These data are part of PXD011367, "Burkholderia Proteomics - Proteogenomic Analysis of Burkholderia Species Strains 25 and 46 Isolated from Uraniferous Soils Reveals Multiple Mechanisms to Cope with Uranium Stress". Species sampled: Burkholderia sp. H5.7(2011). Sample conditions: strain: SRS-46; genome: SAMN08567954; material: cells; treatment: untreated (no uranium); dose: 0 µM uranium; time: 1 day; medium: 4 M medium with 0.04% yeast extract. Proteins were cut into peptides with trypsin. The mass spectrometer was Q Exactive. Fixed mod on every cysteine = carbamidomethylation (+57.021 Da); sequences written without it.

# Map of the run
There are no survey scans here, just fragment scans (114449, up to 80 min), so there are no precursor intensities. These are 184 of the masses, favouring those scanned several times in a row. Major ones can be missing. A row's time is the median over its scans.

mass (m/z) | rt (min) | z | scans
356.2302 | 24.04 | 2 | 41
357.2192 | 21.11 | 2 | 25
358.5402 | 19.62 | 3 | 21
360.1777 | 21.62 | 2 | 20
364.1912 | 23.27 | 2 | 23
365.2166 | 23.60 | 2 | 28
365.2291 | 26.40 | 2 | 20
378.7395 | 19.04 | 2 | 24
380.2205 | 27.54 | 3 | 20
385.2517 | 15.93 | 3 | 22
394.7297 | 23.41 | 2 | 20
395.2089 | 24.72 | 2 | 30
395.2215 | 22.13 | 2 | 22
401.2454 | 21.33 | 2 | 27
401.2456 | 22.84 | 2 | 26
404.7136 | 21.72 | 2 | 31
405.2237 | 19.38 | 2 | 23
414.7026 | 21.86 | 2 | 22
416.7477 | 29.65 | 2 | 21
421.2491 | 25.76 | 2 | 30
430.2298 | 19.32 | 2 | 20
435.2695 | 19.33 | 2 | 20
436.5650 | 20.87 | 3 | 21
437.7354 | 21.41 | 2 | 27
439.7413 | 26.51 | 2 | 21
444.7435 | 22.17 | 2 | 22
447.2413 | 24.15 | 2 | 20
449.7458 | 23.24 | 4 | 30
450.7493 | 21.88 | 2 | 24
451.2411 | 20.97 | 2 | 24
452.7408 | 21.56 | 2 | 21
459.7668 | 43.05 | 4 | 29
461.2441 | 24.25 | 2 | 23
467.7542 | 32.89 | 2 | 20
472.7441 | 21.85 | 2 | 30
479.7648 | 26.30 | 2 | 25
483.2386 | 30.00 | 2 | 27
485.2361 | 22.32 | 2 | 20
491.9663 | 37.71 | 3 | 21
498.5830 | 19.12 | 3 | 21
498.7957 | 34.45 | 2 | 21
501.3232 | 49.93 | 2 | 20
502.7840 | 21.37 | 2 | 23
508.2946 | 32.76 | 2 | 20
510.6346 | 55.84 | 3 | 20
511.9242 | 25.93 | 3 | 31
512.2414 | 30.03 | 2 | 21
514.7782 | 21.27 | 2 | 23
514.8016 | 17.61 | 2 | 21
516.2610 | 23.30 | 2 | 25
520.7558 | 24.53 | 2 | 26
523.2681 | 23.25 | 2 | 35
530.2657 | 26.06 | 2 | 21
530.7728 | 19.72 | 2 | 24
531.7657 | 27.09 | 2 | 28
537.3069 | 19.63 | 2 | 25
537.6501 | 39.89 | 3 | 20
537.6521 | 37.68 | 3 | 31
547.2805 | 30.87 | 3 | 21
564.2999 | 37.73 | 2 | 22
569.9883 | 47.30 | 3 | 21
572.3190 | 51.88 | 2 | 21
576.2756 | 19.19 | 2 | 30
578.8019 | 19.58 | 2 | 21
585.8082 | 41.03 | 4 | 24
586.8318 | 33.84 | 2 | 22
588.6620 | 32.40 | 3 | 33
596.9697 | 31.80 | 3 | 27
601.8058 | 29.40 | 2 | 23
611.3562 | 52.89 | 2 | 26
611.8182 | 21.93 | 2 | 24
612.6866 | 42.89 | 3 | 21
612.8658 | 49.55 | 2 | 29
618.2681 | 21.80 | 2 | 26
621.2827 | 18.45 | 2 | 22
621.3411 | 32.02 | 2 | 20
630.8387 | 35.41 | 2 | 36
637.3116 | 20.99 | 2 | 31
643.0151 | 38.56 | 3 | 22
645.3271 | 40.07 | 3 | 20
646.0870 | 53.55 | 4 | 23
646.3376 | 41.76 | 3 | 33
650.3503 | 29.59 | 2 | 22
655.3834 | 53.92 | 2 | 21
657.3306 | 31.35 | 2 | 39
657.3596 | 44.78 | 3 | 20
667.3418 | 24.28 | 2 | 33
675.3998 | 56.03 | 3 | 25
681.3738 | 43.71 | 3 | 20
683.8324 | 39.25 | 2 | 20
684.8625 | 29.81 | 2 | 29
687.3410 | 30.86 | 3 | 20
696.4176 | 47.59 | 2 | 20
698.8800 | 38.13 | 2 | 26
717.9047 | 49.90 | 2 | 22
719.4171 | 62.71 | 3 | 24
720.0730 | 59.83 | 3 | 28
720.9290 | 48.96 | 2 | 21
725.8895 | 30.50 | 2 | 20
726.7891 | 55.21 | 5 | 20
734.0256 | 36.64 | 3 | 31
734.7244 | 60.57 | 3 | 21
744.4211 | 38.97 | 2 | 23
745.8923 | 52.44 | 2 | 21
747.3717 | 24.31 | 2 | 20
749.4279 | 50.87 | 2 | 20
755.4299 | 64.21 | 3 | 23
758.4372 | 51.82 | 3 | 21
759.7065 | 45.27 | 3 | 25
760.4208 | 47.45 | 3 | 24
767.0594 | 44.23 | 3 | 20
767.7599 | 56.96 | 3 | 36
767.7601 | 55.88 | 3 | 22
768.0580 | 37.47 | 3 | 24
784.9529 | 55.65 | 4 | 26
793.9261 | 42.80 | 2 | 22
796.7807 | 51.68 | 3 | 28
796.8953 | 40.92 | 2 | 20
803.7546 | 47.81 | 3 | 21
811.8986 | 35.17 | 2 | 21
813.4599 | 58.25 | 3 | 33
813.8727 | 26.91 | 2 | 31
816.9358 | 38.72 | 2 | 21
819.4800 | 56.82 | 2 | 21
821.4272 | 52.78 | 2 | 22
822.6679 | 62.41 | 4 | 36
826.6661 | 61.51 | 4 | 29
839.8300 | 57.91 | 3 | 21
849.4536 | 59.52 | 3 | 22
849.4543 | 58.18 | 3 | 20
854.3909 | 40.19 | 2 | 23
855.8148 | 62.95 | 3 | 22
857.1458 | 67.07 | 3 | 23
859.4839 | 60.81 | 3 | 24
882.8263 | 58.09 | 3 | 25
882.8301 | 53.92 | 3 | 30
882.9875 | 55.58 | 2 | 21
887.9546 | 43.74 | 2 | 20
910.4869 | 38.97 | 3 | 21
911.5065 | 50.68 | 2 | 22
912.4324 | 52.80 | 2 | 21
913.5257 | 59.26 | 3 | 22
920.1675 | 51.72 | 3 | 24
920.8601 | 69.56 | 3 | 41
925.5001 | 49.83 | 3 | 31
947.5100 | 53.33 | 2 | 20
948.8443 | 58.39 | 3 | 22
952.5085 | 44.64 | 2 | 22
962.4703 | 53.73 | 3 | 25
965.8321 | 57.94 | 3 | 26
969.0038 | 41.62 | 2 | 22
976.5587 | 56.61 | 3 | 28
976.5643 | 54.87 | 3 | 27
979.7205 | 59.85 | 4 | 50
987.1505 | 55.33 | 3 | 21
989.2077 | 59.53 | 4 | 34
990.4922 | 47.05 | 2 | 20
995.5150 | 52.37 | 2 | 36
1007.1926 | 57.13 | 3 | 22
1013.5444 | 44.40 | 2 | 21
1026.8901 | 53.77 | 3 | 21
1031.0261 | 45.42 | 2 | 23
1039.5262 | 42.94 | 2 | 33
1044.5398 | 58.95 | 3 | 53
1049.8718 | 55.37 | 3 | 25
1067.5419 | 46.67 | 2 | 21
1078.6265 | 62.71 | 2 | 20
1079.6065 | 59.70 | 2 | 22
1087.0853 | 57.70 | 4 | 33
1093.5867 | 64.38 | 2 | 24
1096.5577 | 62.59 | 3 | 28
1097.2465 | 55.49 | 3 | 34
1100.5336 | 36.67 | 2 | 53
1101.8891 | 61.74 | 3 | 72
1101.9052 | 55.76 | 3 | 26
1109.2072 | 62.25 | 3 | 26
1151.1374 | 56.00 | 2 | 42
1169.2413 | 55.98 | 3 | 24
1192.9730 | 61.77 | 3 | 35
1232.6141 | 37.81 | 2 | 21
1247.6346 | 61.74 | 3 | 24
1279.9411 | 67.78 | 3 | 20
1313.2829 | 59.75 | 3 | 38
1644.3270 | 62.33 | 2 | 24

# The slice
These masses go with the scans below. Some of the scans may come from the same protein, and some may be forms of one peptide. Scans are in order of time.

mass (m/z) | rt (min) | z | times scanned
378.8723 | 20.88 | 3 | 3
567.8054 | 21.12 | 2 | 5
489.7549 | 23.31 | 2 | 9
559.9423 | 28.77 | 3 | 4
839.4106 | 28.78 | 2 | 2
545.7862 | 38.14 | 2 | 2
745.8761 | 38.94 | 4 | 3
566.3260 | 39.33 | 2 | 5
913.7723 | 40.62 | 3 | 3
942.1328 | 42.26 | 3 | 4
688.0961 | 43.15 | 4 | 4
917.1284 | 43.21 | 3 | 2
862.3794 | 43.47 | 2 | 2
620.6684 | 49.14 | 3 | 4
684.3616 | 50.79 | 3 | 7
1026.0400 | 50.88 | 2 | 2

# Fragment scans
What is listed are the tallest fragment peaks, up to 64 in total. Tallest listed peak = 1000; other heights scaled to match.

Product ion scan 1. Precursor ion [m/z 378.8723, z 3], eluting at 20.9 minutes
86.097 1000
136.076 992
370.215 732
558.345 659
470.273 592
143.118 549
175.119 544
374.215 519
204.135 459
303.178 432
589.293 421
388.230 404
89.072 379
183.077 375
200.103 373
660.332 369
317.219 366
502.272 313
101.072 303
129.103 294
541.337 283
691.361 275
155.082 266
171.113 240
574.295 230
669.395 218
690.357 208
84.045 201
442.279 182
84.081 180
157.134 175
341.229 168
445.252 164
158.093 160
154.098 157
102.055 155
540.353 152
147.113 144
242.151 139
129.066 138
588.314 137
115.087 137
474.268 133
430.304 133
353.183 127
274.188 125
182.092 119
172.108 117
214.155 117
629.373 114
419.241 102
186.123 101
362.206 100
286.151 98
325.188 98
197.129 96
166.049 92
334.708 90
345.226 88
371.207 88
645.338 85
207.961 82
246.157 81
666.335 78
Peak assignments: 86.097 = imm(L/I); 136.076 = imm(Y); 470.273 = b4; 175.119 = y1; 374.215 = y4; 303.178 = y3; 200.103 = internal GAA; 502.272 = y6; 690.357 = b6; 84.045 = imm(E-H2O); 442.279 = a4; 341.229 = b3; 445.252 = y5; 158.093 = y1-NH3; 102.055 = imm(E); 286.151 = y3-NH3; 246.157 = y2
Interpretation: RAIEYGAAGAR
Confidence: firm
Competing matches: nothing close
Protein: Argininosuccinate synthase (argG, A0AAQ0JMH3, Burkholderia cepacia)

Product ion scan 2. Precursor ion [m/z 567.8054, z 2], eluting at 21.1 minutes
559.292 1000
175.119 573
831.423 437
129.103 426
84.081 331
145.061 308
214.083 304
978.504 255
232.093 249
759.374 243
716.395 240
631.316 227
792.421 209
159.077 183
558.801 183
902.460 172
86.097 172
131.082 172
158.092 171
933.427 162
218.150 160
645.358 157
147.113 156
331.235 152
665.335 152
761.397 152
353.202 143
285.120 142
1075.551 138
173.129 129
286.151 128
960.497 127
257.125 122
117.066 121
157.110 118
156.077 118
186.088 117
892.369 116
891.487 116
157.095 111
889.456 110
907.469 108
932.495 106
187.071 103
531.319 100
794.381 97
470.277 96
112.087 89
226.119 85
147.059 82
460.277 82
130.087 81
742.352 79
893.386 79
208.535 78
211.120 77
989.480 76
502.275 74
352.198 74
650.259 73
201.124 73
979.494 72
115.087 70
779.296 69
The same neutral mass as scan 1, in a different charge state and at about the same time. Shared peaks include scan 1's b4, y1 and y6.
Peak assignments: 559.292 = prec-NH3(2+); 175.119 = y1; 978.504 = y10; 558.801 = prec-H2O(2+); 86.097 = imm(L/I); 158.092 = y1-NH3; 665.335 = y7; 761.397 = b7; 286.151 = y3-NH3; 960.497 = b10; 257.125 = internal GAAG; 157.110 = y1-H2O; 889.456 = b9; 907.469 = y9; 932.495 = a10; 794.381 = y8; 470.277 = b4; 112.087 = imm(R-NH3); 211.120 = b2-NH3; 502.275 = y6
Interpretation: RAIEYGAAGAR
Confidence: firm
Competing matches: nothing close
Protein: Argininosuccinate synthase (argG, A0AAQ0JMH3, Burkholderia cepacia)
Probable second peptide in the scan: SGSADANAELAK/2 at m/z 567.27, with 145.061 = b2; 147.113 = y1; 218.150 = y2; 232.093 = b3; 331.235 = y3; 460.277 = y4; 531.319 = y5; 645.358 = y6; 716.395 = y7; 831.423 = y8; 902.460 = y9

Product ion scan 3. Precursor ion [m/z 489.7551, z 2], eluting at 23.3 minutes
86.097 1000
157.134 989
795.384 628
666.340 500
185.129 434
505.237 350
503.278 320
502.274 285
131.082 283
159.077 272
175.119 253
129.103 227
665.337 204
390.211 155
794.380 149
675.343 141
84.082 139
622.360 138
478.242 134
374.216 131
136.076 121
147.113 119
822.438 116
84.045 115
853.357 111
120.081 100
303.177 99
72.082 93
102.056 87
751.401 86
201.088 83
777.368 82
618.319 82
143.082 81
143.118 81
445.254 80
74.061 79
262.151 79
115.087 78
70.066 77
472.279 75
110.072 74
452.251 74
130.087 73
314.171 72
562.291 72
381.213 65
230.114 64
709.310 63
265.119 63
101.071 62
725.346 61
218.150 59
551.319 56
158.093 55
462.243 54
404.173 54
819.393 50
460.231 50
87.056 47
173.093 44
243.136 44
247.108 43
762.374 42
Relative to scan 1, the neutral mass is about 156.10 Da lighter. The peaks in common include scan 1's y1, y3, y4, y5 and y6. Moved by the same mass: scan 1's b3 to 185.129 (b2 here), b4 to 314.171 (b3 here).
Peak assignments: 86.097 = imm(L/I); 157.134 = a2; 185.129 = b2; 502.274 = y6; 175.119 = y1; 665.337 = y7; 794.380 = y8; 374.216 = y4; 136.076 = imm(Y); 84.045 = imm(E-H2O); 303.177 = y3; 102.056 = imm(E); 445.254 = y5; 314.171 = b3; 158.093 = y1-NH3
Interpretation: AIEYGAAGAR
Confidence: firm
Competing matches: nothing close
Protein: Argininosuccinate synthase (argG, A0AAQ0JMH3, Burkholderia cepacia)

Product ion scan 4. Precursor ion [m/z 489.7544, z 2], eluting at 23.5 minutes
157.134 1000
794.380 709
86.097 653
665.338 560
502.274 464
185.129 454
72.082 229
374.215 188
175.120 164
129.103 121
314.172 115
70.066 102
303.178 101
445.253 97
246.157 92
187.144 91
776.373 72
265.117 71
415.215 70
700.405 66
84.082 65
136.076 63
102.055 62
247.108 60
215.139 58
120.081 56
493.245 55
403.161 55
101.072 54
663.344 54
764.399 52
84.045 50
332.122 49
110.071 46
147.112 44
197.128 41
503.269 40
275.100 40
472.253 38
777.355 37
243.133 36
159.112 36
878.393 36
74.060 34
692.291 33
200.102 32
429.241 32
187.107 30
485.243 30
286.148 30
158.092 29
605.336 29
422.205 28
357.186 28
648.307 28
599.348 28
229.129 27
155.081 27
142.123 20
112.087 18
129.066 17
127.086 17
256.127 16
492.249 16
Same precursor as scan 3 and at about the same time. Recurring here: scan 3's b3, y1, y3, y4, y5, y6, y7 and y8.
Peak assignments: 157.134 = a2; 794.380 = y8; 86.097 = imm(L/I); 665.338 = y7; 502.274 = y6; 185.129 = b2; 374.215 = y4; 175.120 = y1; 314.172 = b3; 303.178 = y3; 445.253 = y5; 246.157 = y2; 776.373 = y8-H2O; 136.076 = imm(Y); 102.055 = imm(E); 215.139 = internal IE-CO; 101.072 = internal GA-CO; 84.045 = imm(E-H2O); 777.355 = y8-NH3; 243.133 = internal IE; 200.102 = internal GAA; 485.243 = y6-NH3; 286.148 = y3-NH3; 158.092 = y1-NH3; 357.186 = y4-NH3; 648.307 = y7-NH3; 229.129 = y2-NH3; 112.087 = imm(R-NH3); 129.066 = internal GA
Interpretation: AIEYGAAGAR
Confidence: firm
Competing matches: nothing close
Protein: Argininosuccinate synthase (argG, A0AAQ0JMH3, Burkholderia cepacia)

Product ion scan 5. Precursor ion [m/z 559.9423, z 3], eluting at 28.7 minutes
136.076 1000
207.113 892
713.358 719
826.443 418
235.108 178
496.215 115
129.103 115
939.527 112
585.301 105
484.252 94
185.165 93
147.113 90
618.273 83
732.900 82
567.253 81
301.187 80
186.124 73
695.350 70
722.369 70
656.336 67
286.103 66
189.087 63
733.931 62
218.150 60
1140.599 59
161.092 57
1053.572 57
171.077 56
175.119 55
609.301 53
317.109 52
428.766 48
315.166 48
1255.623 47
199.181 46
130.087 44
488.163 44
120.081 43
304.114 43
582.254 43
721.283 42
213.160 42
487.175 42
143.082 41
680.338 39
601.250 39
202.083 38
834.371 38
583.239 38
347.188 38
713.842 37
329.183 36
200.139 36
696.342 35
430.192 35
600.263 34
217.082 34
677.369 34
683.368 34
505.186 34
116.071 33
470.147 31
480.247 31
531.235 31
Peak assignments: 136.076 = imm(Y); 207.113 = a2; 713.358 = y7; 826.443 = y8; 235.108 = b2; 129.103 = y1-H2O; 939.527 = y9; 585.301 = y5; 484.252 = y4; 147.113 = y1; 695.350 = y7-H2O; 656.336 = y6; 286.103 = internal STD-H2O; 189.087 = internal ST; 218.150 = y2; 1140.599 = y11; 161.092 = internal ST-CO; 1053.572 = y10; 171.077 = internal ST-H2O; 317.109 = internal DSN; 315.166 = internal SNL; 1255.623 = y12; 130.087 = y1-NH3; 304.114 = internal STD; 721.283 = b7-H2O; 202.083 = internal SN; 834.371 = b8-H2O; 713.842 = y14-NH3(2+); 329.183 = y3-H2O; 200.139 = y2-H2O; 430.192 = internal DSNL; 217.082 = internal TD
Interpretation: AYSTDSNLLGATHEAK
Confidence: firm
Competing matches: nothing close
Protein: Argininosuccinate synthase (argG, A0AAQ0JMH3, Burkholderia cepacia)

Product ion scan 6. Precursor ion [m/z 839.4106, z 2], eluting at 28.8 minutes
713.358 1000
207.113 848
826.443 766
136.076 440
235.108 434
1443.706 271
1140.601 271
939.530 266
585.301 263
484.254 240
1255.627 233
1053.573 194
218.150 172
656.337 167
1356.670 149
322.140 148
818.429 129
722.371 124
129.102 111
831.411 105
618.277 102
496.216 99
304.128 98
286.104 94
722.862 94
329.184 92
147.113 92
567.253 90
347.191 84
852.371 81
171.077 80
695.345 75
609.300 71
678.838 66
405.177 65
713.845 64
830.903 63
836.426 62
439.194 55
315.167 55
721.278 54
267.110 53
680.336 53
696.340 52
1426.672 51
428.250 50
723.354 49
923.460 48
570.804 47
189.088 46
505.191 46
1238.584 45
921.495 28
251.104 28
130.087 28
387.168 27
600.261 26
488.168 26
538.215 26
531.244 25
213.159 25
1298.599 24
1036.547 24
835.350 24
The same neutral mass as scan 5, in a different charge state and at about the same time. Shared peaks include scan 5's y5, y6, y7, y8, y9, y10, y11 and y12.
Peak assignments: 713.358 = y7; 207.113 = a2; 826.443 = y8; 136.076 = imm(Y); 235.108 = b2; 1443.706 = y14; 1140.601 = y11; 939.530 = y9; 585.301 = y5; 484.254 = y4; 1255.627 = y12; 1053.573 = y10; 218.150 = y2; 656.337 = y6; 1356.670 = y13; 322.140 = b3; 129.102 = y1-H2O; 831.411 = prec-NH3(2+) isotope; 304.128 = b3-H2O; 329.184 = y3-H2O; 147.113 = y1; 347.191 = y3; 852.371 = b8; 171.077 = internal ST-H2O; 695.345 = y7-H2O; 678.838 = y13(2+); 405.177 = b4-H2O; 713.845 = y14-NH3(2+); 830.903 = prec-NH3(2+); 439.194 = internal ATHE; 315.167 = internal SNL; 721.278 = b7-H2O; 267.110 = internal HE; 1426.672 = y14-NH3; 428.250 = internal SNLL; 570.804 = y11(2+); 189.088 = internal ST; 251.104 = internal YS; 130.087 = y1-NH3; 538.215 = b5; 1036.547 = y10-NH3; 835.350 = b8-NH3
Interpretation: AYSTDSNLLGATHEAK
Confidence: firm
Competing matches: nothing close
Protein: Argininosuccinate synthase (argG, A0AAQ0JMH3, Burkholderia cepacia)

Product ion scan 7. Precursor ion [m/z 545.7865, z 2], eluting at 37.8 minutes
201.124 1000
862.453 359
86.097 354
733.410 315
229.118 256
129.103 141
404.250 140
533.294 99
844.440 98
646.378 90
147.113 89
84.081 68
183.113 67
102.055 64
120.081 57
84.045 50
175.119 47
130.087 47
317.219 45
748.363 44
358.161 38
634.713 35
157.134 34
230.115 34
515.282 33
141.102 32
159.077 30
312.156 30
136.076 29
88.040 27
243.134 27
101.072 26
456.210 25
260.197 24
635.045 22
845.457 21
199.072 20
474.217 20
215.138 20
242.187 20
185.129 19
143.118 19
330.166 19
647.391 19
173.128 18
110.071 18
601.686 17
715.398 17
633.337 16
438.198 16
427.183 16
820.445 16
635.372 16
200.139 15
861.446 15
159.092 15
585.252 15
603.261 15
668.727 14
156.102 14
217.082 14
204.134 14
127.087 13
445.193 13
Peak assignments: 201.124 = a2; 862.453 = y8; 86.097 = imm(L/I); 733.410 = y7; 229.118 = b2; 129.103 = y1-H2O; 404.250 = y4; 533.294 = y5; 844.440 = y8-H2O; 646.378 = y6; 147.113 = y1; 84.081 = imm(K-NH3); 102.055 = imm(E); 84.045 = imm(E-H2O); 130.087 = y1-NH3; 317.219 = y3; 358.161 = b3; 515.282 = y5-H2O; 88.040 = a1; 243.134 = internal LE; 260.197 = y2; 199.072 = internal ES-H2O; 215.138 = internal LE-CO; 242.187 = y2-H2O; 330.166 = a3; 715.398 = y7-H2O; 427.183 = b4-H2O; 217.082 = internal ES; 445.193 = b4
Interpretation: DLESLESGIK
Confidence: firm
Competing matches: nothing close
Protein: Argininosuccinate synthase (argG, A0AAQ0JMH3, Burkholderia cepacia)
Probable second peptide in the scan: TGAIDMIVDR/2 at m/z 545.78, with 159.077 = b2; 175.119 = y1; 230.115 = b3; 633.337 = y5; 748.363 = y6; 861.446 = y7

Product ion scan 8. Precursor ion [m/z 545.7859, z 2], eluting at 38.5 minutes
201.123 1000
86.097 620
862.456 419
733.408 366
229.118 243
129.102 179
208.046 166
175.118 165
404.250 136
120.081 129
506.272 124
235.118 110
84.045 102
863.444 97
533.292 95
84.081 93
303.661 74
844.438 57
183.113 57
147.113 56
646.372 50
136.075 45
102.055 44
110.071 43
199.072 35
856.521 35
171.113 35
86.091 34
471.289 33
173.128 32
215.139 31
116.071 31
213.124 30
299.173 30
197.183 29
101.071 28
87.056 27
Same precursor as scan 7. The peaks in common include that scan's b2, y1, y4, y5, y6, y7 and y8.
Peak assignments: 201.123 = a2; 86.097 = imm(L/I); 862.456 = y8; 733.408 = y7; 229.118 = b2; 129.102 = y1-H2O; 404.250 = y4; 84.045 = imm(E-H2O); 533.292 = y5; 84.081 = imm(K-NH3); 844.438 = y8-H2O; 147.113 = y1; 646.372 = y6; 102.055 = imm(E); 171.113 = internal GI
Interpretation: DLESLESGIK
Confidence: firm
Competing matches: nothing close
Protein: Argininosuccinate synthase (argG, A0AAQ0JMH3, Burkholderia cepacia)

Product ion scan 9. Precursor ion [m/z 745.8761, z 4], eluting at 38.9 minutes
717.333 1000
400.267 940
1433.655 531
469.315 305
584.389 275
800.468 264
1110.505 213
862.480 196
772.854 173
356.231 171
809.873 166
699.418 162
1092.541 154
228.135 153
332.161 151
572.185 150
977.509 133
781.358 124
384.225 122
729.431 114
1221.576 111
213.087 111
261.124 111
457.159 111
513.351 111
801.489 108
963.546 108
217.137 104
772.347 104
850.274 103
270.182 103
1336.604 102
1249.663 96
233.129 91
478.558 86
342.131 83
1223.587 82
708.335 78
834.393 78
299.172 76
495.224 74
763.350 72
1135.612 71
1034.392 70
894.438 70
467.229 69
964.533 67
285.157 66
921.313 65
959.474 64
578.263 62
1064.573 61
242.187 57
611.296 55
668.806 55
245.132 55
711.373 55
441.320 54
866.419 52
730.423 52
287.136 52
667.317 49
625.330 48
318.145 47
Peak assignments: 717.333 = y12(2+); 400.267 = y3; 1433.655 = y12; 469.315 = b5; 584.389 = y5; 800.468 = b8; 862.480 = y7; 772.854 = y13-NH3(2+); 356.231 = internal KGAV; 809.873 = y14(2+); 699.418 = y6; 1092.541 = y9; 228.135 = internal NL; 332.161 = internal PYA; 572.185 = internal PDEDD; 977.509 = y8; 781.358 = y13(2+); 729.431 = b7; 1221.576 = y10; 213.087 = internal PD; 261.124 = internal PY; 457.159 = internal PDED; 513.351 = y4; 1336.604 = y11; 1249.663 = b12; 233.129 = internal PY-CO; 478.558 = y12(3+); 342.131 = internal PDE; 299.172 = internal ANL; 495.224 = internal PYAY; 1135.612 = b11; 285.157 = internal NLG; 1064.573 = b10; 242.187 = b2; 611.296 = y10(2+); 668.806 = y11(2+); 441.320 = a5; 866.419 = y15(2+); 287.136 = internal TAN; 625.330 = b12(2+)
Interpretation: LKGAVPYAYTANLGQPDEDDYDAIPKR
Confidence: firm
Competing matches: nothing close
Protein: Argininosuccinate synthase (argG, A0AAQ0JMH3, Burkholderia cepacia)

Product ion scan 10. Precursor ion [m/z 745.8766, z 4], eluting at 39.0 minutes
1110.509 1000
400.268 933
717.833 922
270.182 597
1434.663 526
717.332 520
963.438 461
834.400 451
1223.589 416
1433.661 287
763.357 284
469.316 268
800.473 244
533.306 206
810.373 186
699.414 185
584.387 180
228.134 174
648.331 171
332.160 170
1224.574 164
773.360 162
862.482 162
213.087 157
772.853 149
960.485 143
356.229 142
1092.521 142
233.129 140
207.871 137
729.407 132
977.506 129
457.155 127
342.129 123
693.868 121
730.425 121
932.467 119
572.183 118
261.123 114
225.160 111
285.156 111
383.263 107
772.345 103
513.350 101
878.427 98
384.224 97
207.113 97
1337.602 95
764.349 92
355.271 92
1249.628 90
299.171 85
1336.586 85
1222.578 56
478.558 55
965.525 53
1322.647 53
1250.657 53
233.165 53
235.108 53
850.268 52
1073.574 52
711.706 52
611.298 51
Same precursor as scan 9 and at about the same time. Recurring here: that scan's y7, y8, y9, y10(2+), y11, y12, y12(2+) and y12(3+).
Peak assignments: 400.268 = y3; 717.332 = y12(2+); 1433.661 = y12; 469.316 = b5; 800.473 = b8; 699.414 = y6; 584.387 = y5; 228.134 = internal GAV; 332.160 = internal PYA; 773.360 = y13-NH3(2+) isotope; 862.482 = y7; 772.853 = y13-NH3(2+); 960.485 = y8-NH3; 356.229 = internal KGAV; 1092.521 = y9; 977.506 = y8; 457.155 = internal PDED; 342.129 = internal PDE; 572.183 = internal PDEDD; 225.160 = b2-NH3; 285.156 = internal NLG; 772.345 = y13-H2O(2+); 513.350 = y4; 299.171 = internal ANL; 1336.586 = y11; 478.558 = y12(3+); 611.298 = y10(2+)
Interpretation: LKGAVPYAYTANLGQPDEDDYDAIPKR
Confidence: good
Competing matches: nothing close
Protein: Argininosuccinate synthase (argG, A0AAQ0JMH3, Burkholderia cepacia)

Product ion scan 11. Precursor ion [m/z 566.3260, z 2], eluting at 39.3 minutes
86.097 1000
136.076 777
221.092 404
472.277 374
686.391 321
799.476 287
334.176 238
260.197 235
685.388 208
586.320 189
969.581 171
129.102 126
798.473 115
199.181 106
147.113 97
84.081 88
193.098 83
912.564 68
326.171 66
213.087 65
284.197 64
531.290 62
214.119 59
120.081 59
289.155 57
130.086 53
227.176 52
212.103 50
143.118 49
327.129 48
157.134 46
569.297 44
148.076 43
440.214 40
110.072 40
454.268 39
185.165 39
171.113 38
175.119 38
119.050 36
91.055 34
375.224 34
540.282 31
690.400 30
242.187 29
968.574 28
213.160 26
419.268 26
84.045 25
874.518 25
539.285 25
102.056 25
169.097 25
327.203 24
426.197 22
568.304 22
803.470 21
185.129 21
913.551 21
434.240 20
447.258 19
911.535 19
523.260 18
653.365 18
Peak assignments: 86.097 = imm(L/I); 136.076 = imm(Y); 221.092 = b2; 472.277 = y4; 334.176 = b3; 260.197 = y2; 685.388 = y6; 586.320 = y5; 129.102 = y1-H2O; 798.473 = y7; 199.181 = internal LL-CO; 147.113 = y1; 84.081 = imm(K-NH3); 193.098 = a2; 326.171 = internal PDL; 213.087 = internal PD; 284.197 = internal GLL; 214.119 = internal VN; 130.086 = y1-NH3; 227.176 = internal LL; 212.103 = internal NP; 143.118 = internal GL-CO; 327.129 = internal NPD; 569.297 = y5-NH3; 440.214 = internal NPDL; 454.268 = y4-H2O; 185.165 = internal LV-CO; 171.113 = internal GL; 375.224 = y3; 242.187 = y2-H2O; 968.574 = y9; 213.160 = internal LV; 419.268 = a4; 327.203 = internal LVN; 426.197 = internal VNPD; 568.304 = y5-H2O; 447.258 = b4
Interpretation: YGLLVNPDLK
Confidence: firm
Competing matches: nothing close
Protein: Argininosuccinate synthase (argG, A0AAQ0JMH3, Burkholderia cepacia)

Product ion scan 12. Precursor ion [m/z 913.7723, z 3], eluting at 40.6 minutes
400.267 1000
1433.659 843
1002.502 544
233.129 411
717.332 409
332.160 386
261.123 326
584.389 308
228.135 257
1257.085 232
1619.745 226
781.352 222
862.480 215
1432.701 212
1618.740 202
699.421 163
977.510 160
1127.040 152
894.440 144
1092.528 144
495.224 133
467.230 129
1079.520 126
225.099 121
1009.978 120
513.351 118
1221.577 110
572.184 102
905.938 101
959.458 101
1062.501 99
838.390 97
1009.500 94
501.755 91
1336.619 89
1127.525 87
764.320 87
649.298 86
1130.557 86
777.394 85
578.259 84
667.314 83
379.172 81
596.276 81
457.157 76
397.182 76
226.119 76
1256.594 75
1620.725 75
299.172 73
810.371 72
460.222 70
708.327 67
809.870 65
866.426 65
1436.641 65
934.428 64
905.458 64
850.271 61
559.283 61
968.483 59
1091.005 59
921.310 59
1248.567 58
Compared with scan 9, the neutral mass is about 241.18 Da lighter. Recurring here: that scan's y9, y10, y11, y12, y12(2+), y13(2+), y14(2+) and y15(2+). Shifted by that mass: that scan's b5 to 228.135 (b3 here), b8 to 559.283 (b6 here), b11 to 894.440 (b9 here).
Peak assignments: 400.267 = y3; 1433.659 = y12; 233.129 = internal PY-CO; 717.332 = y12(2+); 332.160 = internal PYA; 261.123 = internal PY; 584.389 = y5; 228.135 = b3; 1619.745 = y14 isotope; 781.352 = y13(2+); 862.480 = y7; 1618.740 = y14; 699.421 = y6; 977.510 = y8; 894.440 = b9; 1092.528 = y9; 495.224 = internal PYAY; 513.351 = y4; 1221.577 = y10; 572.184 = internal PDEDD; 1336.619 = y11; 667.314 = internal PYAYTA; 596.276 = internal PYAYT; 457.157 = internal PDED; 226.119 = internal QP; 1256.594 = y22(2+); 299.172 = internal ANL; 810.371 = y14(2+) isotope; 708.327 = y12-H2O(2+); 809.870 = y14(2+); 866.426 = y15(2+); 559.283 = b6; 1091.005 = y19(2+)
Interpretation: GAVPYAYTANLGQPDEDDYDAIPKR
Confidence: firm
Competing matches: nothing close
Protein: Argininosuccinate synthase (argG, A0AAQ0JMH3, Burkholderia cepacia)

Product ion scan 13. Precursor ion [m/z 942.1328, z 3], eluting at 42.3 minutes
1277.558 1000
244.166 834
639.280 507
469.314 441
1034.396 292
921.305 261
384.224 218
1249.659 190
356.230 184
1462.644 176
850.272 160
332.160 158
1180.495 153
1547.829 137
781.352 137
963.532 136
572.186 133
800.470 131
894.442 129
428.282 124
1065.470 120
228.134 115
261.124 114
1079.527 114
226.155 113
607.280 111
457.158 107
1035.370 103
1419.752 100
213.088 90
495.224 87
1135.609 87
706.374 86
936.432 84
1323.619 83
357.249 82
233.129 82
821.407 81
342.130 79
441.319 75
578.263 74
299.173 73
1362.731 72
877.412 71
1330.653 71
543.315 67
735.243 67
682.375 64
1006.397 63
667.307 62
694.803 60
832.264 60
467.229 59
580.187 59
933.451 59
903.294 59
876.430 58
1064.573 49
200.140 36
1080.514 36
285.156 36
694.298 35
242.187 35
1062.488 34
Relative to scan 9, the neutral mass is about 156.10 Da lighter. Recurring here: scan 9's b2, b5, b8, b10, b11 and b12. Moved by the same mass: scan 9's y3 to 244.166 (y2 here), y4 to 357.249 (y3 here), y5 to 428.282 (y4 here), y6 to 543.315 (y5 here), y7 to 706.374 (y6 here).
Peak assignments: 1277.558 = y11; 244.166 = y2; 639.280 = y11(2+); 469.314 = b5; 1249.659 = b12; 356.230 = internal KGAV; 1462.644 = y13; 332.160 = internal PYA; 1180.495 = y10; 1547.829 = b15; 963.532 = b9; 572.186 = internal PDEDD; 800.470 = b8; 428.282 = y4; 1065.470 = y9; 228.134 = internal NL; 261.124 = internal PY; 226.155 = b5-H2O(2+); 457.158 = internal PDED; 1419.752 = b14; 213.088 = internal PD; 495.224 = internal PYAY; 1135.609 = b11; 706.374 = y6; 936.432 = y8; 357.249 = y3; 233.129 = internal PY-CO; 821.407 = y7; 342.130 = internal PDE; 441.319 = a5; 299.173 = internal ANL; 1362.731 = b13; 1330.653 = b25-H2O(2+); 543.315 = y5; 735.243 = internal PDEDDY; 667.307 = internal PYAYTA; 694.803 = y12-NH3(2+); 1064.573 = b10; 200.140 = internal NL-CO; 285.156 = internal NLG; 694.298 = y12-H2O(2+); 242.187 = b2
Interpretation: LKGAVPYAYTANLGQPDEDDYDAIPK
Confidence: firm
Competing matches: nothing close
Protein: Argininosuccinate synthase (argG, A0AAQ0JMH3, Burkholderia cepacia)

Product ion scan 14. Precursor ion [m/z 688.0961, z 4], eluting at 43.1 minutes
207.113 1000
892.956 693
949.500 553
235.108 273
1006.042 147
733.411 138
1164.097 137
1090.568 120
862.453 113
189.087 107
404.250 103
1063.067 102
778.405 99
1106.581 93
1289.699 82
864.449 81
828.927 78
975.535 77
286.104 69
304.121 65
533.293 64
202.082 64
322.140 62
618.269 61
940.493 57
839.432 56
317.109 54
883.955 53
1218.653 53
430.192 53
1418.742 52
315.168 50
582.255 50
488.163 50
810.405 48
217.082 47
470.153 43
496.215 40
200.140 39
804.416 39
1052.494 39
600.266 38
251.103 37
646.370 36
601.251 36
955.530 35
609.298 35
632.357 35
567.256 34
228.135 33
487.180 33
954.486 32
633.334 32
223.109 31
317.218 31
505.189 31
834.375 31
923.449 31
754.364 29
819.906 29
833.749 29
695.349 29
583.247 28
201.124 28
Compared with scan 6, this peptide measures about 1071.55 Da heavier. Shared peaks include scan 6's b2 and b3. Shifted by that mass, divided by the ion's charge: that scan's y1 to 1218.653 (y11 here), y2 to 1289.699 (y12 here), y3 to 1418.742 (y13 here), y11(2+) to 1106.581 (y21(2+) here).
Peak assignments: 207.113 = a2; 892.956 = y17(2+); 949.500 = y18(2+); 235.108 = b2; 1006.042 = y19(2+); 733.411 = y7; 1164.097 = y22(2+); 1090.568 = y10; 862.453 = y8; 189.087 = internal ST; 404.250 = y4; 1063.067 = y20(2+); 778.405 = y14(2+); 1106.581 = y21(2+); 1289.699 = y12; 864.449 = y16(2+); 828.927 = y15(2+); 975.535 = y9; 533.293 = y5; 202.082 = internal SN; 322.140 = b3; 940.493 = y18-H2O(2+); 317.109 = internal DSN; 883.955 = y17-H2O(2+); 1218.653 = y11; 430.192 = internal DSNL; 1418.742 = y13; 315.168 = internal SNL; 217.082 = internal TD; 200.140 = internal AK; 1052.494 = b20(2+); 251.103 = internal YS; 228.135 = internal NL; 633.334 = y18(3+); 223.109 = internal YS-CO; 317.218 = y3; 201.124 = internal SL
Interpretation: AYSTDSNLLGATHEAKDLESLESGIK
Confidence: firm
Competing matches: nothing close
Protein: Argininosuccinate synthase (argG, A0AAQ0JMH3, Burkholderia cepacia)

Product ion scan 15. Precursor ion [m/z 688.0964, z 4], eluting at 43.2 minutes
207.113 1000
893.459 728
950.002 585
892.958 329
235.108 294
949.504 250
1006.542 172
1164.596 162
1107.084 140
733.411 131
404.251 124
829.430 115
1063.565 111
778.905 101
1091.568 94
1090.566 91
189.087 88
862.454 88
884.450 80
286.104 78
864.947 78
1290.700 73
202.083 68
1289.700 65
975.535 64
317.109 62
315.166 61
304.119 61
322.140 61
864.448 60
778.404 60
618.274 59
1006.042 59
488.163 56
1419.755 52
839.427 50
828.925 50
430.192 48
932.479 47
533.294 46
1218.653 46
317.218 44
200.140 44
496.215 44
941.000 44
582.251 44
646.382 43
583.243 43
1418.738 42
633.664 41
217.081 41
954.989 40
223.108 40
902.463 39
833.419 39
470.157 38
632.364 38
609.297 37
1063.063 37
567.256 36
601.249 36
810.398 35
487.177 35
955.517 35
Same precursor as scan 14 and at about the same time. Recurring here: scan 14's y13, y14(2+), y15(2+), y16(2+), y17(2+), y18(2+), y19(2+) and y20(2+).
Peak assignments: 207.113 = a2; 892.958 = y17(2+); 235.108 = b2; 949.504 = y18(2+); 733.411 = y7; 404.251 = y4; 778.905 = y14(2+) isotope; 1091.568 = y10 isotope; 1090.566 = y10; 189.087 = internal ST; 862.454 = y8; 884.450 = y17-NH3(2+); 864.947 = y16(2+) isotope; 1290.700 = y12 isotope; 202.083 = internal SN; 1289.700 = y12; 975.535 = y9; 317.109 = internal DSN; 315.166 = internal SNL; 322.140 = b3; 864.448 = y16(2+); 778.404 = y14(2+); 1006.042 = y19(2+); 828.925 = y15(2+); 430.192 = internal DSNL; 533.294 = y5; 1218.653 = y11; 317.218 = y3; 200.140 = internal AK; 646.382 = y6; 1418.738 = y13; 217.081 = internal TD; 1063.063 = y20(2+)
Interpretation: AYSTDSNLLGATHEAKDLESLESGIK
Confidence: firm
Competing matches: nothing close
Protein: Argininosuccinate synthase (argG, A0AAQ0JMH3, Burkholderia cepacia)

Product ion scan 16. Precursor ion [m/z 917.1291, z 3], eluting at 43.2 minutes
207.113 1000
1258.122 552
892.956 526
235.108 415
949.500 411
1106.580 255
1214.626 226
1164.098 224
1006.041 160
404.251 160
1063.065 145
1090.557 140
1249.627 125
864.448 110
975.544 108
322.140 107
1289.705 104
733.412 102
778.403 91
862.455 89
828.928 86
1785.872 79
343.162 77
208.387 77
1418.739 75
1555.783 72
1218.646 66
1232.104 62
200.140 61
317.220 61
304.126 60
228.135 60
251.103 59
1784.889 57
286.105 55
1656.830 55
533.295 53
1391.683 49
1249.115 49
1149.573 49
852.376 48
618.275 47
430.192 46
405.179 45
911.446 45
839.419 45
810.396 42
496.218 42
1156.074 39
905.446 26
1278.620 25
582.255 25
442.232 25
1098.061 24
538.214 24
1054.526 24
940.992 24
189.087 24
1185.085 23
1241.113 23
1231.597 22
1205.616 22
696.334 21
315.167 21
The same neutral mass as scan 15, at another charge and at about the same time. The peaks in common include that scan's y13, y14(2+), y15(2+), y16(2+), y17(2+), y18(2+), y19(2+) and y20(2+).
Peak assignments: 207.113 = a2; 1258.122 = y24(2+); 892.956 = y17(2+); 235.108 = b2; 949.500 = y18(2+); 1106.580 = y21(2+); 1214.626 = y23(2+); 1164.098 = y22(2+); 1006.041 = y19(2+); 404.251 = y4; 1063.065 = y20(2+); 1090.557 = y10; 1249.627 = y24-NH3(2+); 864.448 = y16(2+); 975.544 = y9; 322.140 = b3; 1289.705 = y12; 733.412 = y7; 778.403 = y14(2+); 862.455 = y8; 828.928 = y15(2+); 1418.739 = y13; 1555.783 = y14; 1218.646 = y11; 200.140 = internal AK; 317.220 = y3; 304.126 = b3-H2O; 228.135 = internal NL; 251.103 = internal YS; 1784.889 = y17; 1656.830 = y15; 533.295 = y5; 1249.115 = y24-H2O(2+); 852.376 = b8; 430.192 = internal DSNL; 405.179 = b4-H2O; 911.446 = prec-NH3(3+); 1098.061 = y21-NH3(2+); 538.214 = b5; 940.992 = y18-NH3(2+); 189.087 = internal ST; 1205.616 = y23-H2O(2+); 315.167 = internal SNL
Interpretation: AYSTDSNLLGATHEAKDLESLESGIK
Confidence: firm
Competing matches: nothing close
Protein: Argininosuccinate synthase (argG, A0AAQ0JMH3, Burkholderia cepacia)

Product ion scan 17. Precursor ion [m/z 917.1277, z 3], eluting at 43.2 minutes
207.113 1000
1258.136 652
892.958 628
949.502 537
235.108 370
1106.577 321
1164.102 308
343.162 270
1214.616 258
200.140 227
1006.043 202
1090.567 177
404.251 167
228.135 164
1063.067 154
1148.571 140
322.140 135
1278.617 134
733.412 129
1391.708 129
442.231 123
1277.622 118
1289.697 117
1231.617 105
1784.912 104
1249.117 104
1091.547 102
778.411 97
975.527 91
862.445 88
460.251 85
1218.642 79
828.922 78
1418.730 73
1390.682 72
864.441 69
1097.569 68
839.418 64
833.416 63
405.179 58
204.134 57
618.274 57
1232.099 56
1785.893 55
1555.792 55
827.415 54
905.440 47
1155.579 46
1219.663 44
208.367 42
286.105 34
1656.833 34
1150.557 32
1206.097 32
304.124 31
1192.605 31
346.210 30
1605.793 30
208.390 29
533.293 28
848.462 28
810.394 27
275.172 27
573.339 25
The same precursor as scan 16 and at about the same time. The peaks in common include scan 16's y17(2+), y18(2+), y19(2+), y20(2+), y21(2+), y22(2+), y23(2+) and y24(2+).
Peak assignments: 207.113 = a2; 1258.136 = y24(2+); 892.958 = y17(2+); 949.502 = y18(2+); 235.108 = b2; 1106.577 = y21(2+); 1164.102 = y22(2+); 1214.616 = y23(2+); 200.140 = internal AK; 1006.043 = y19(2+); 1090.567 = y10; 404.251 = y4; 228.135 = internal NL; 1063.067 = y20(2+); 322.140 = b3; 733.412 = y7; 1289.697 = y12; 1784.912 = y17; 1249.117 = y24-H2O(2+); 778.411 = y14(2+); 975.527 = y9; 862.445 = y8; 1218.642 = y11; 828.922 = y15(2+); 1418.730 = y13; 864.441 = y16(2+); 1097.569 = y21-H2O(2+); 405.179 = b4-H2O; 1555.792 = y14; 1155.579 = y22-NH3(2+); 1656.833 = y15; 1206.097 = y23-NH3(2+); 304.124 = b3-H2O; 533.293 = y5
Interpretation: AYSTDSNLLGATHEAKDLESLESGIK
Confidence: firm
Competing matches: nothing close
Protein: Argininosuccinate synthase (argG, A0AAQ0JMH3, Burkholderia cepacia)

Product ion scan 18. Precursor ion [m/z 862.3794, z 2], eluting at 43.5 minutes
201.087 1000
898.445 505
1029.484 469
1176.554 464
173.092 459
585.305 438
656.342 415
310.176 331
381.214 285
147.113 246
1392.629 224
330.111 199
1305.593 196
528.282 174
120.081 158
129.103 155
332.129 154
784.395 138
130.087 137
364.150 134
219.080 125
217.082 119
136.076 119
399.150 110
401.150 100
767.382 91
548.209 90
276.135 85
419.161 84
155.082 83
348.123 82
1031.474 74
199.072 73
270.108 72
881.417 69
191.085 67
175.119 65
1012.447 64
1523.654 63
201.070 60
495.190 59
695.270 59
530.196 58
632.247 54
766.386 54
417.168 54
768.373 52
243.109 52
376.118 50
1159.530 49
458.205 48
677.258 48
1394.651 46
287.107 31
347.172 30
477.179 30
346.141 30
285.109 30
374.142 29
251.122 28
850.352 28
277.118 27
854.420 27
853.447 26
Peak assignments: 201.087 = b2; 898.445 = y8; 1029.484 = y9; 1176.554 = y10; 173.092 = a2; 585.305 = y5; 656.342 = y6; 310.176 = y2; 381.214 = y3; 147.113 = y1; 1392.629 = y12; 330.111 = internal EMS-H2O; 1305.593 = y11; 528.282 = y4; 120.081 = imm(F); 129.103 = y1-H2O; 332.129 = b3; 784.395 = y7; 130.087 = y1-NH3; 364.150 = internal SEF; 219.080 = internal MS; 217.082 = internal SE; 136.076 = imm(Y); 401.150 = b4-H2O; 548.209 = b5; 276.135 = internal AGF; 419.161 = b4; 348.123 = internal EMS; 199.072 = internal SE-H2O; 881.417 = y8-NH3; 191.085 = internal MS-CO; 201.070 = internal MS-H2O; 495.190 = internal MSEF; 695.270 = b6; 530.196 = b5-H2O; 243.109 = internal NQ; 1159.530 = y10-NH3; 677.258 = b6-H2O; 347.172 = internal AGFA; 346.141 = internal SEF-H2O; 277.118 = internal EF
Interpretation: AEMSEFMNQAGFAYK
Confidence: firm
Competing matches: nothing close
Protein: Argininosuccinate synthase (argG, A0AAQ0JMH3, Burkholderia cepacia)

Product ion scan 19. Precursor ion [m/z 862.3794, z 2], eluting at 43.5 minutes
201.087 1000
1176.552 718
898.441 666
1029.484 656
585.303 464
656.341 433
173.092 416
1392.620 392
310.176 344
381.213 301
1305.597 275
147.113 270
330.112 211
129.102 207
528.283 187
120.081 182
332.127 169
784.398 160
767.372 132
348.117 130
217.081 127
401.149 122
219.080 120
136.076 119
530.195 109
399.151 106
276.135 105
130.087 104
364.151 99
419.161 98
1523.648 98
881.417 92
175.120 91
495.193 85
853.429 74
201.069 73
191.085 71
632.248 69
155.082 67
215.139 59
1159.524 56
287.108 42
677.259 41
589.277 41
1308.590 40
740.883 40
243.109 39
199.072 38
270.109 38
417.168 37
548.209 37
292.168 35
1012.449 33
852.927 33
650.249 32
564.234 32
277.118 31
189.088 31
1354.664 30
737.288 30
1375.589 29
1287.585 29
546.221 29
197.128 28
Same precursor as scan 18 and at about the same time. Shared peaks include scan 18's y5, y6, y7, y8, y9, y10, y11 and y12.
Peak assignments: 201.087 = b2; 1176.552 = y10; 898.441 = y8; 1029.484 = y9; 585.303 = y5; 656.341 = y6; 173.092 = a2; 1392.620 = y12; 310.176 = y2; 381.213 = y3; 1305.597 = y11; 147.113 = y1; 129.102 = y1-H2O; 528.283 = y4; 120.081 = imm(F); 332.127 = b3; 784.398 = y7; 767.372 = y7-NH3; 217.081 = internal SE; 401.149 = b4-H2O; 219.080 = internal MS; 136.076 = imm(Y); 530.195 = b5-H2O; 276.135 = internal AGF; 130.087 = y1-NH3; 364.151 = internal SEF; 419.161 = b4; 881.417 = y8-NH3; 495.193 = internal MSEF; 201.069 = internal MS-H2O; 191.085 = internal MS-CO; 1159.524 = y10-NH3; 677.259 = b6-H2O; 243.109 = internal NQ; 199.072 = internal SE-H2O; 548.209 = b5; 292.168 = y2-H2O; 1012.449 = y9-NH3; 277.118 = internal EF; 189.088 = internal SE-CO; 1375.589 = y12-NH3; 1287.585 = y11-H2O
Interpretation: AEMSEFMNQAGFAYK
Confidence: firm
Competing matches: nothing close
Protein: Argininosuccinate synthase (argG, A0AAQ0JMH3, Burkholderia cepacia)

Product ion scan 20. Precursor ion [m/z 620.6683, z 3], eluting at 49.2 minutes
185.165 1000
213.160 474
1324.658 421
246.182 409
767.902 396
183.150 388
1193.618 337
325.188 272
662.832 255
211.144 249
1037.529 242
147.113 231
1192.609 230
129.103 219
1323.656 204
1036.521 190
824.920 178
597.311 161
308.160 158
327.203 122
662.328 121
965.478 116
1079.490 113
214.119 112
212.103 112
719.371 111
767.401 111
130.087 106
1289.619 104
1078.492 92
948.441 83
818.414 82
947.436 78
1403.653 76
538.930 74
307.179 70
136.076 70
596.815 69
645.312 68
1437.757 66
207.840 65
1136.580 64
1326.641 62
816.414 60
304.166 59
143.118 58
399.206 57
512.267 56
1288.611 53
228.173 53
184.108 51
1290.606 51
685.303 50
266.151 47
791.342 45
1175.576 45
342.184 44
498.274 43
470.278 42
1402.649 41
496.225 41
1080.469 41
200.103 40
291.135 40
Peak assignments: 185.165 = a2; 213.160 = b2; 246.182 = y2; 183.150 = internal PI-CO; 1193.618 = y10 isotope; 325.188 = internal NPI; 211.144 = internal PI; 1037.529 = y8 isotope; 147.113 = y1; 1192.609 = y10; 129.103 = y1-H2O; 1323.656 = y11; 1036.521 = y8; 308.160 = y5-NH3(2+); 327.203 = b3; 662.328 = y11(2+); 965.478 = y7; 214.119 = internal VN; 212.103 = internal NP; 767.401 = y13(2+); 130.087 = y1-NH3; 818.414 = y6; 596.815 = y10(2+); 399.206 = internal PIMG; 228.173 = y2-H2O; 184.108 = internal NP-CO; 1175.576 = y10-NH3; 342.184 = internal PIM; 498.274 = internal PIMGV
Interpretation: IVNPIMGVAFWRDDVK
Confidence: firm
Competing matches: nothing close
Protein: Argininosuccinate synthase (argG, A0AAQ0JMH3, Burkholderia cepacia)

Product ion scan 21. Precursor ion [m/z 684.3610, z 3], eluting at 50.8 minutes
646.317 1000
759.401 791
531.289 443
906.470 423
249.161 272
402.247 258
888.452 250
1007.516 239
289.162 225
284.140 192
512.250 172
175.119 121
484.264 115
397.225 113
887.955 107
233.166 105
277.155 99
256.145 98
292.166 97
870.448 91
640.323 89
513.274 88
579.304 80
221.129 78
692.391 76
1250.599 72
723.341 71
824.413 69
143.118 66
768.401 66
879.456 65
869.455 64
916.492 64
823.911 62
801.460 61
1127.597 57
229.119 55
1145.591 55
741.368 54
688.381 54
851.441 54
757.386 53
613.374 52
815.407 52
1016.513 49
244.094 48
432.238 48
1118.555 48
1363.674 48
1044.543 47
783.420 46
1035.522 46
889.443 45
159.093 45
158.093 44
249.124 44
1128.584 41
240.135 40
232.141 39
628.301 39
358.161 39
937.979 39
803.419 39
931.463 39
Peak assignments: 646.317 = y6; 759.401 = y7; 531.289 = y5; 906.470 = y8; 249.161 = a2; 402.247 = y4; 888.452 = y8-H2O; 1007.516 = y9; 289.162 = y3; 284.140 = internal PW; 512.250 = internal PWLD; 175.119 = y1; 397.225 = internal PWL; 887.955 = y15(2+); 277.155 = b2; 256.145 = internal PW-CO; 292.166 = internal YK; 513.274 = y5-H2O; 221.129 = internal TF-CO; 1250.599 = y11; 824.413 = y14(2+) isotope; 879.456 = y15-NH3(2+); 916.492 = b7; 823.911 = y14(2+); 801.460 = b6; 1127.597 = b9-H2O; 229.119 = internal LD; 1145.591 = b9; 688.381 = b5; 815.407 = y14-NH3(2+); 244.094 = internal DQ; 1118.555 = y10-NH3; 1363.674 = y12; 1044.543 = b8; 889.443 = y8-NH3; 159.093 = imm(W); 158.093 = y1-NH3; 249.124 = internal TF; 1128.584 = b9-NH3; 232.141 = y2; 628.301 = y6-H2O; 358.161 = internal IDE
Interpretation: IYKPWLDQTFIDELGGR
Confidence: firm
Competing matches: nothing close
Protein: Argininosuccinate synthase (argG, A0AAQ0JMH3, Burkholderia cepacia)

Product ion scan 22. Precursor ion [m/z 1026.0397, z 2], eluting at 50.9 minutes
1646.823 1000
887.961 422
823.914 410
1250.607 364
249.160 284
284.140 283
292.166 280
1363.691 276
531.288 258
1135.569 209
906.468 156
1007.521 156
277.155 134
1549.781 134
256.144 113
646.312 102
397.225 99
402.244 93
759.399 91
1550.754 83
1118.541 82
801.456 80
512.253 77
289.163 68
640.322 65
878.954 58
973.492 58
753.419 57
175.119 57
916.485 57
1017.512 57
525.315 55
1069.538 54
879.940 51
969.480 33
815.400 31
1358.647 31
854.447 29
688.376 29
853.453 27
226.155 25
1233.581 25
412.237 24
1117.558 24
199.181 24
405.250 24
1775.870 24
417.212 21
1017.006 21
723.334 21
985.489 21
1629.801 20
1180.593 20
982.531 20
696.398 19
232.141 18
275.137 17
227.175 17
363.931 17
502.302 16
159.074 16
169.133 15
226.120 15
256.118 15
Same neutral mass as scan 21, at another charge and at about the same time. The peaks in common include scan 21's y6, y7, y8, y9, y11, y12, y14(2+) and y15(2+).
Peak assignments: 1646.823 = y14; 887.961 = y15(2+); 823.914 = y14(2+); 1250.607 = y11; 249.160 = a2; 284.140 = internal PW; 292.166 = internal YK; 1363.691 = y12; 531.288 = y5; 1135.569 = y10; 906.468 = y8; 1007.521 = y9; 277.155 = b2; 1549.781 = y13; 256.144 = internal PW-CO; 646.312 = y6; 397.225 = internal PWL; 402.244 = y4; 759.399 = y7; 1118.541 = y10-NH3; 801.456 = b6; 512.253 = internal PWLD; 289.163 = y3; 878.954 = y15-H2O(2+); 175.119 = y1; 916.485 = b7; 1017.512 = prec-NH3(2+); 525.315 = internal KPWL; 969.480 = y16(2+); 815.400 = y14-NH3(2+); 688.376 = b5; 226.155 = internal KP; 1233.581 = y11-NH3; 412.237 = internal KPW; 1117.558 = y10-H2O; 405.250 = b3; 1629.801 = y14-NH3; 232.141 = y2; 502.302 = b4
Interpretation: IYKPWLDQTFIDELGGR
Confidence: firm
Competing matches: nothing close
Protein: Argininosuccinate synthase (argG, A0AAQ0JMH3, Burkholderia cepacia)

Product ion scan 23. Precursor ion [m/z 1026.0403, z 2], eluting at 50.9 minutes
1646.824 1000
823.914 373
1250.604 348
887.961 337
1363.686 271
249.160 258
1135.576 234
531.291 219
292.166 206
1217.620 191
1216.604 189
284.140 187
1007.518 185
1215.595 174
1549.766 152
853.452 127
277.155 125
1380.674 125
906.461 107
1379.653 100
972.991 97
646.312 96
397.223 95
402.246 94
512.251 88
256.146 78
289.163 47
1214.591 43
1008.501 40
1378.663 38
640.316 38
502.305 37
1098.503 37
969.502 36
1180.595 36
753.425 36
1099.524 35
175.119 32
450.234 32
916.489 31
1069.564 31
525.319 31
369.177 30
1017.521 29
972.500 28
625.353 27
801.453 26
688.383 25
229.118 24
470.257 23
Same precursor as scan 22 and at about the same time. Recurring here: scan 22's y10, y11, y12, y13, y14, y14(2+), y15(2+) and y16(2+).
Peak assignments: 1646.824 = y14; 823.914 = y14(2+); 1250.604 = y11; 887.961 = y15(2+); 1363.686 = y12; 249.160 = a2; 1135.576 = y10; 531.291 = y5; 292.166 = internal YK; 284.140 = internal PW; 1007.518 = y9; 1549.766 = y13; 277.155 = b2; 906.461 = y8; 646.312 = y6; 397.223 = internal PWL; 402.246 = y4; 512.251 = internal PWLD; 256.146 = internal PW-CO; 289.163 = y3; 502.305 = b4; 969.502 = y16(2+); 175.119 = y1; 916.489 = b7; 525.319 = internal KPWL; 1017.521 = prec-NH3(2+); 688.383 = b5; 229.118 = internal LD
Interpretation: IYKPWLDQTFIDELGGR
Confidence: firm
Competing matches: nothing close
Protein: Argininosuccinate synthase (argG, A0AAQ0JMH3, Burkholderia cepacia)

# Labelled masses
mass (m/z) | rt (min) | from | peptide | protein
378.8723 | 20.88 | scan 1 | RAIEYGAAGAR | argG
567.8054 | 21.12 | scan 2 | RAIEYGAAGAR | argG
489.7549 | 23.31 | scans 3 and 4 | AIEYGAAGAR | argG
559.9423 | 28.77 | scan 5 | AYSTDSNLLGATHEAK | argG
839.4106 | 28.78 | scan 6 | AYSTDSNLLGATHEAK | argG
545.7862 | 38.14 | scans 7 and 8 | DLESLESGIK | argG
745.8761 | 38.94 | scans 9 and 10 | LKGAVPYAYTANLGQPDEDDYDAIPKR | argG
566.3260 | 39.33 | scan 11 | YGLLVNPDLK | argG
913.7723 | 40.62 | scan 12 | GAVPYAYTANLGQPDEDDYDAIPKR | argG
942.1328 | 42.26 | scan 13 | LKGAVPYAYTANLGQPDEDDYDAIPK | argG
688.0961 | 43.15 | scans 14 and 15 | AYSTDSNLLGATHEAKDLESLESGIK | argG
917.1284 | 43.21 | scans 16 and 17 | AYSTDSNLLGATHEAKDLESLESGIK | argG
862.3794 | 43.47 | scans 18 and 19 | AEMSEFMNQAGFAYK | argG
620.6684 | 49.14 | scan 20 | IVNPIMGVAFWRDDVK | argG
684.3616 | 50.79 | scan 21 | IYKPWLDQTFIDELGGR | argG
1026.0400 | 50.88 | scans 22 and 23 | IYKPWLDQTFIDELGGR | argG

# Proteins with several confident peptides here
- Scans 1, 2, 3, 4, 5, 6, 7, 8, 9, 10, 11, 12, 13, 14, 15, 16, 17, 18, 19, 20, 21, 22 and 23: 12 peptides of Argininosuccinate synthase (argG, A0AAQ0JMH3, Burkholderia cepacia). These scans cover residues 33-69, 143-184 and 190-231 of its 444 residues.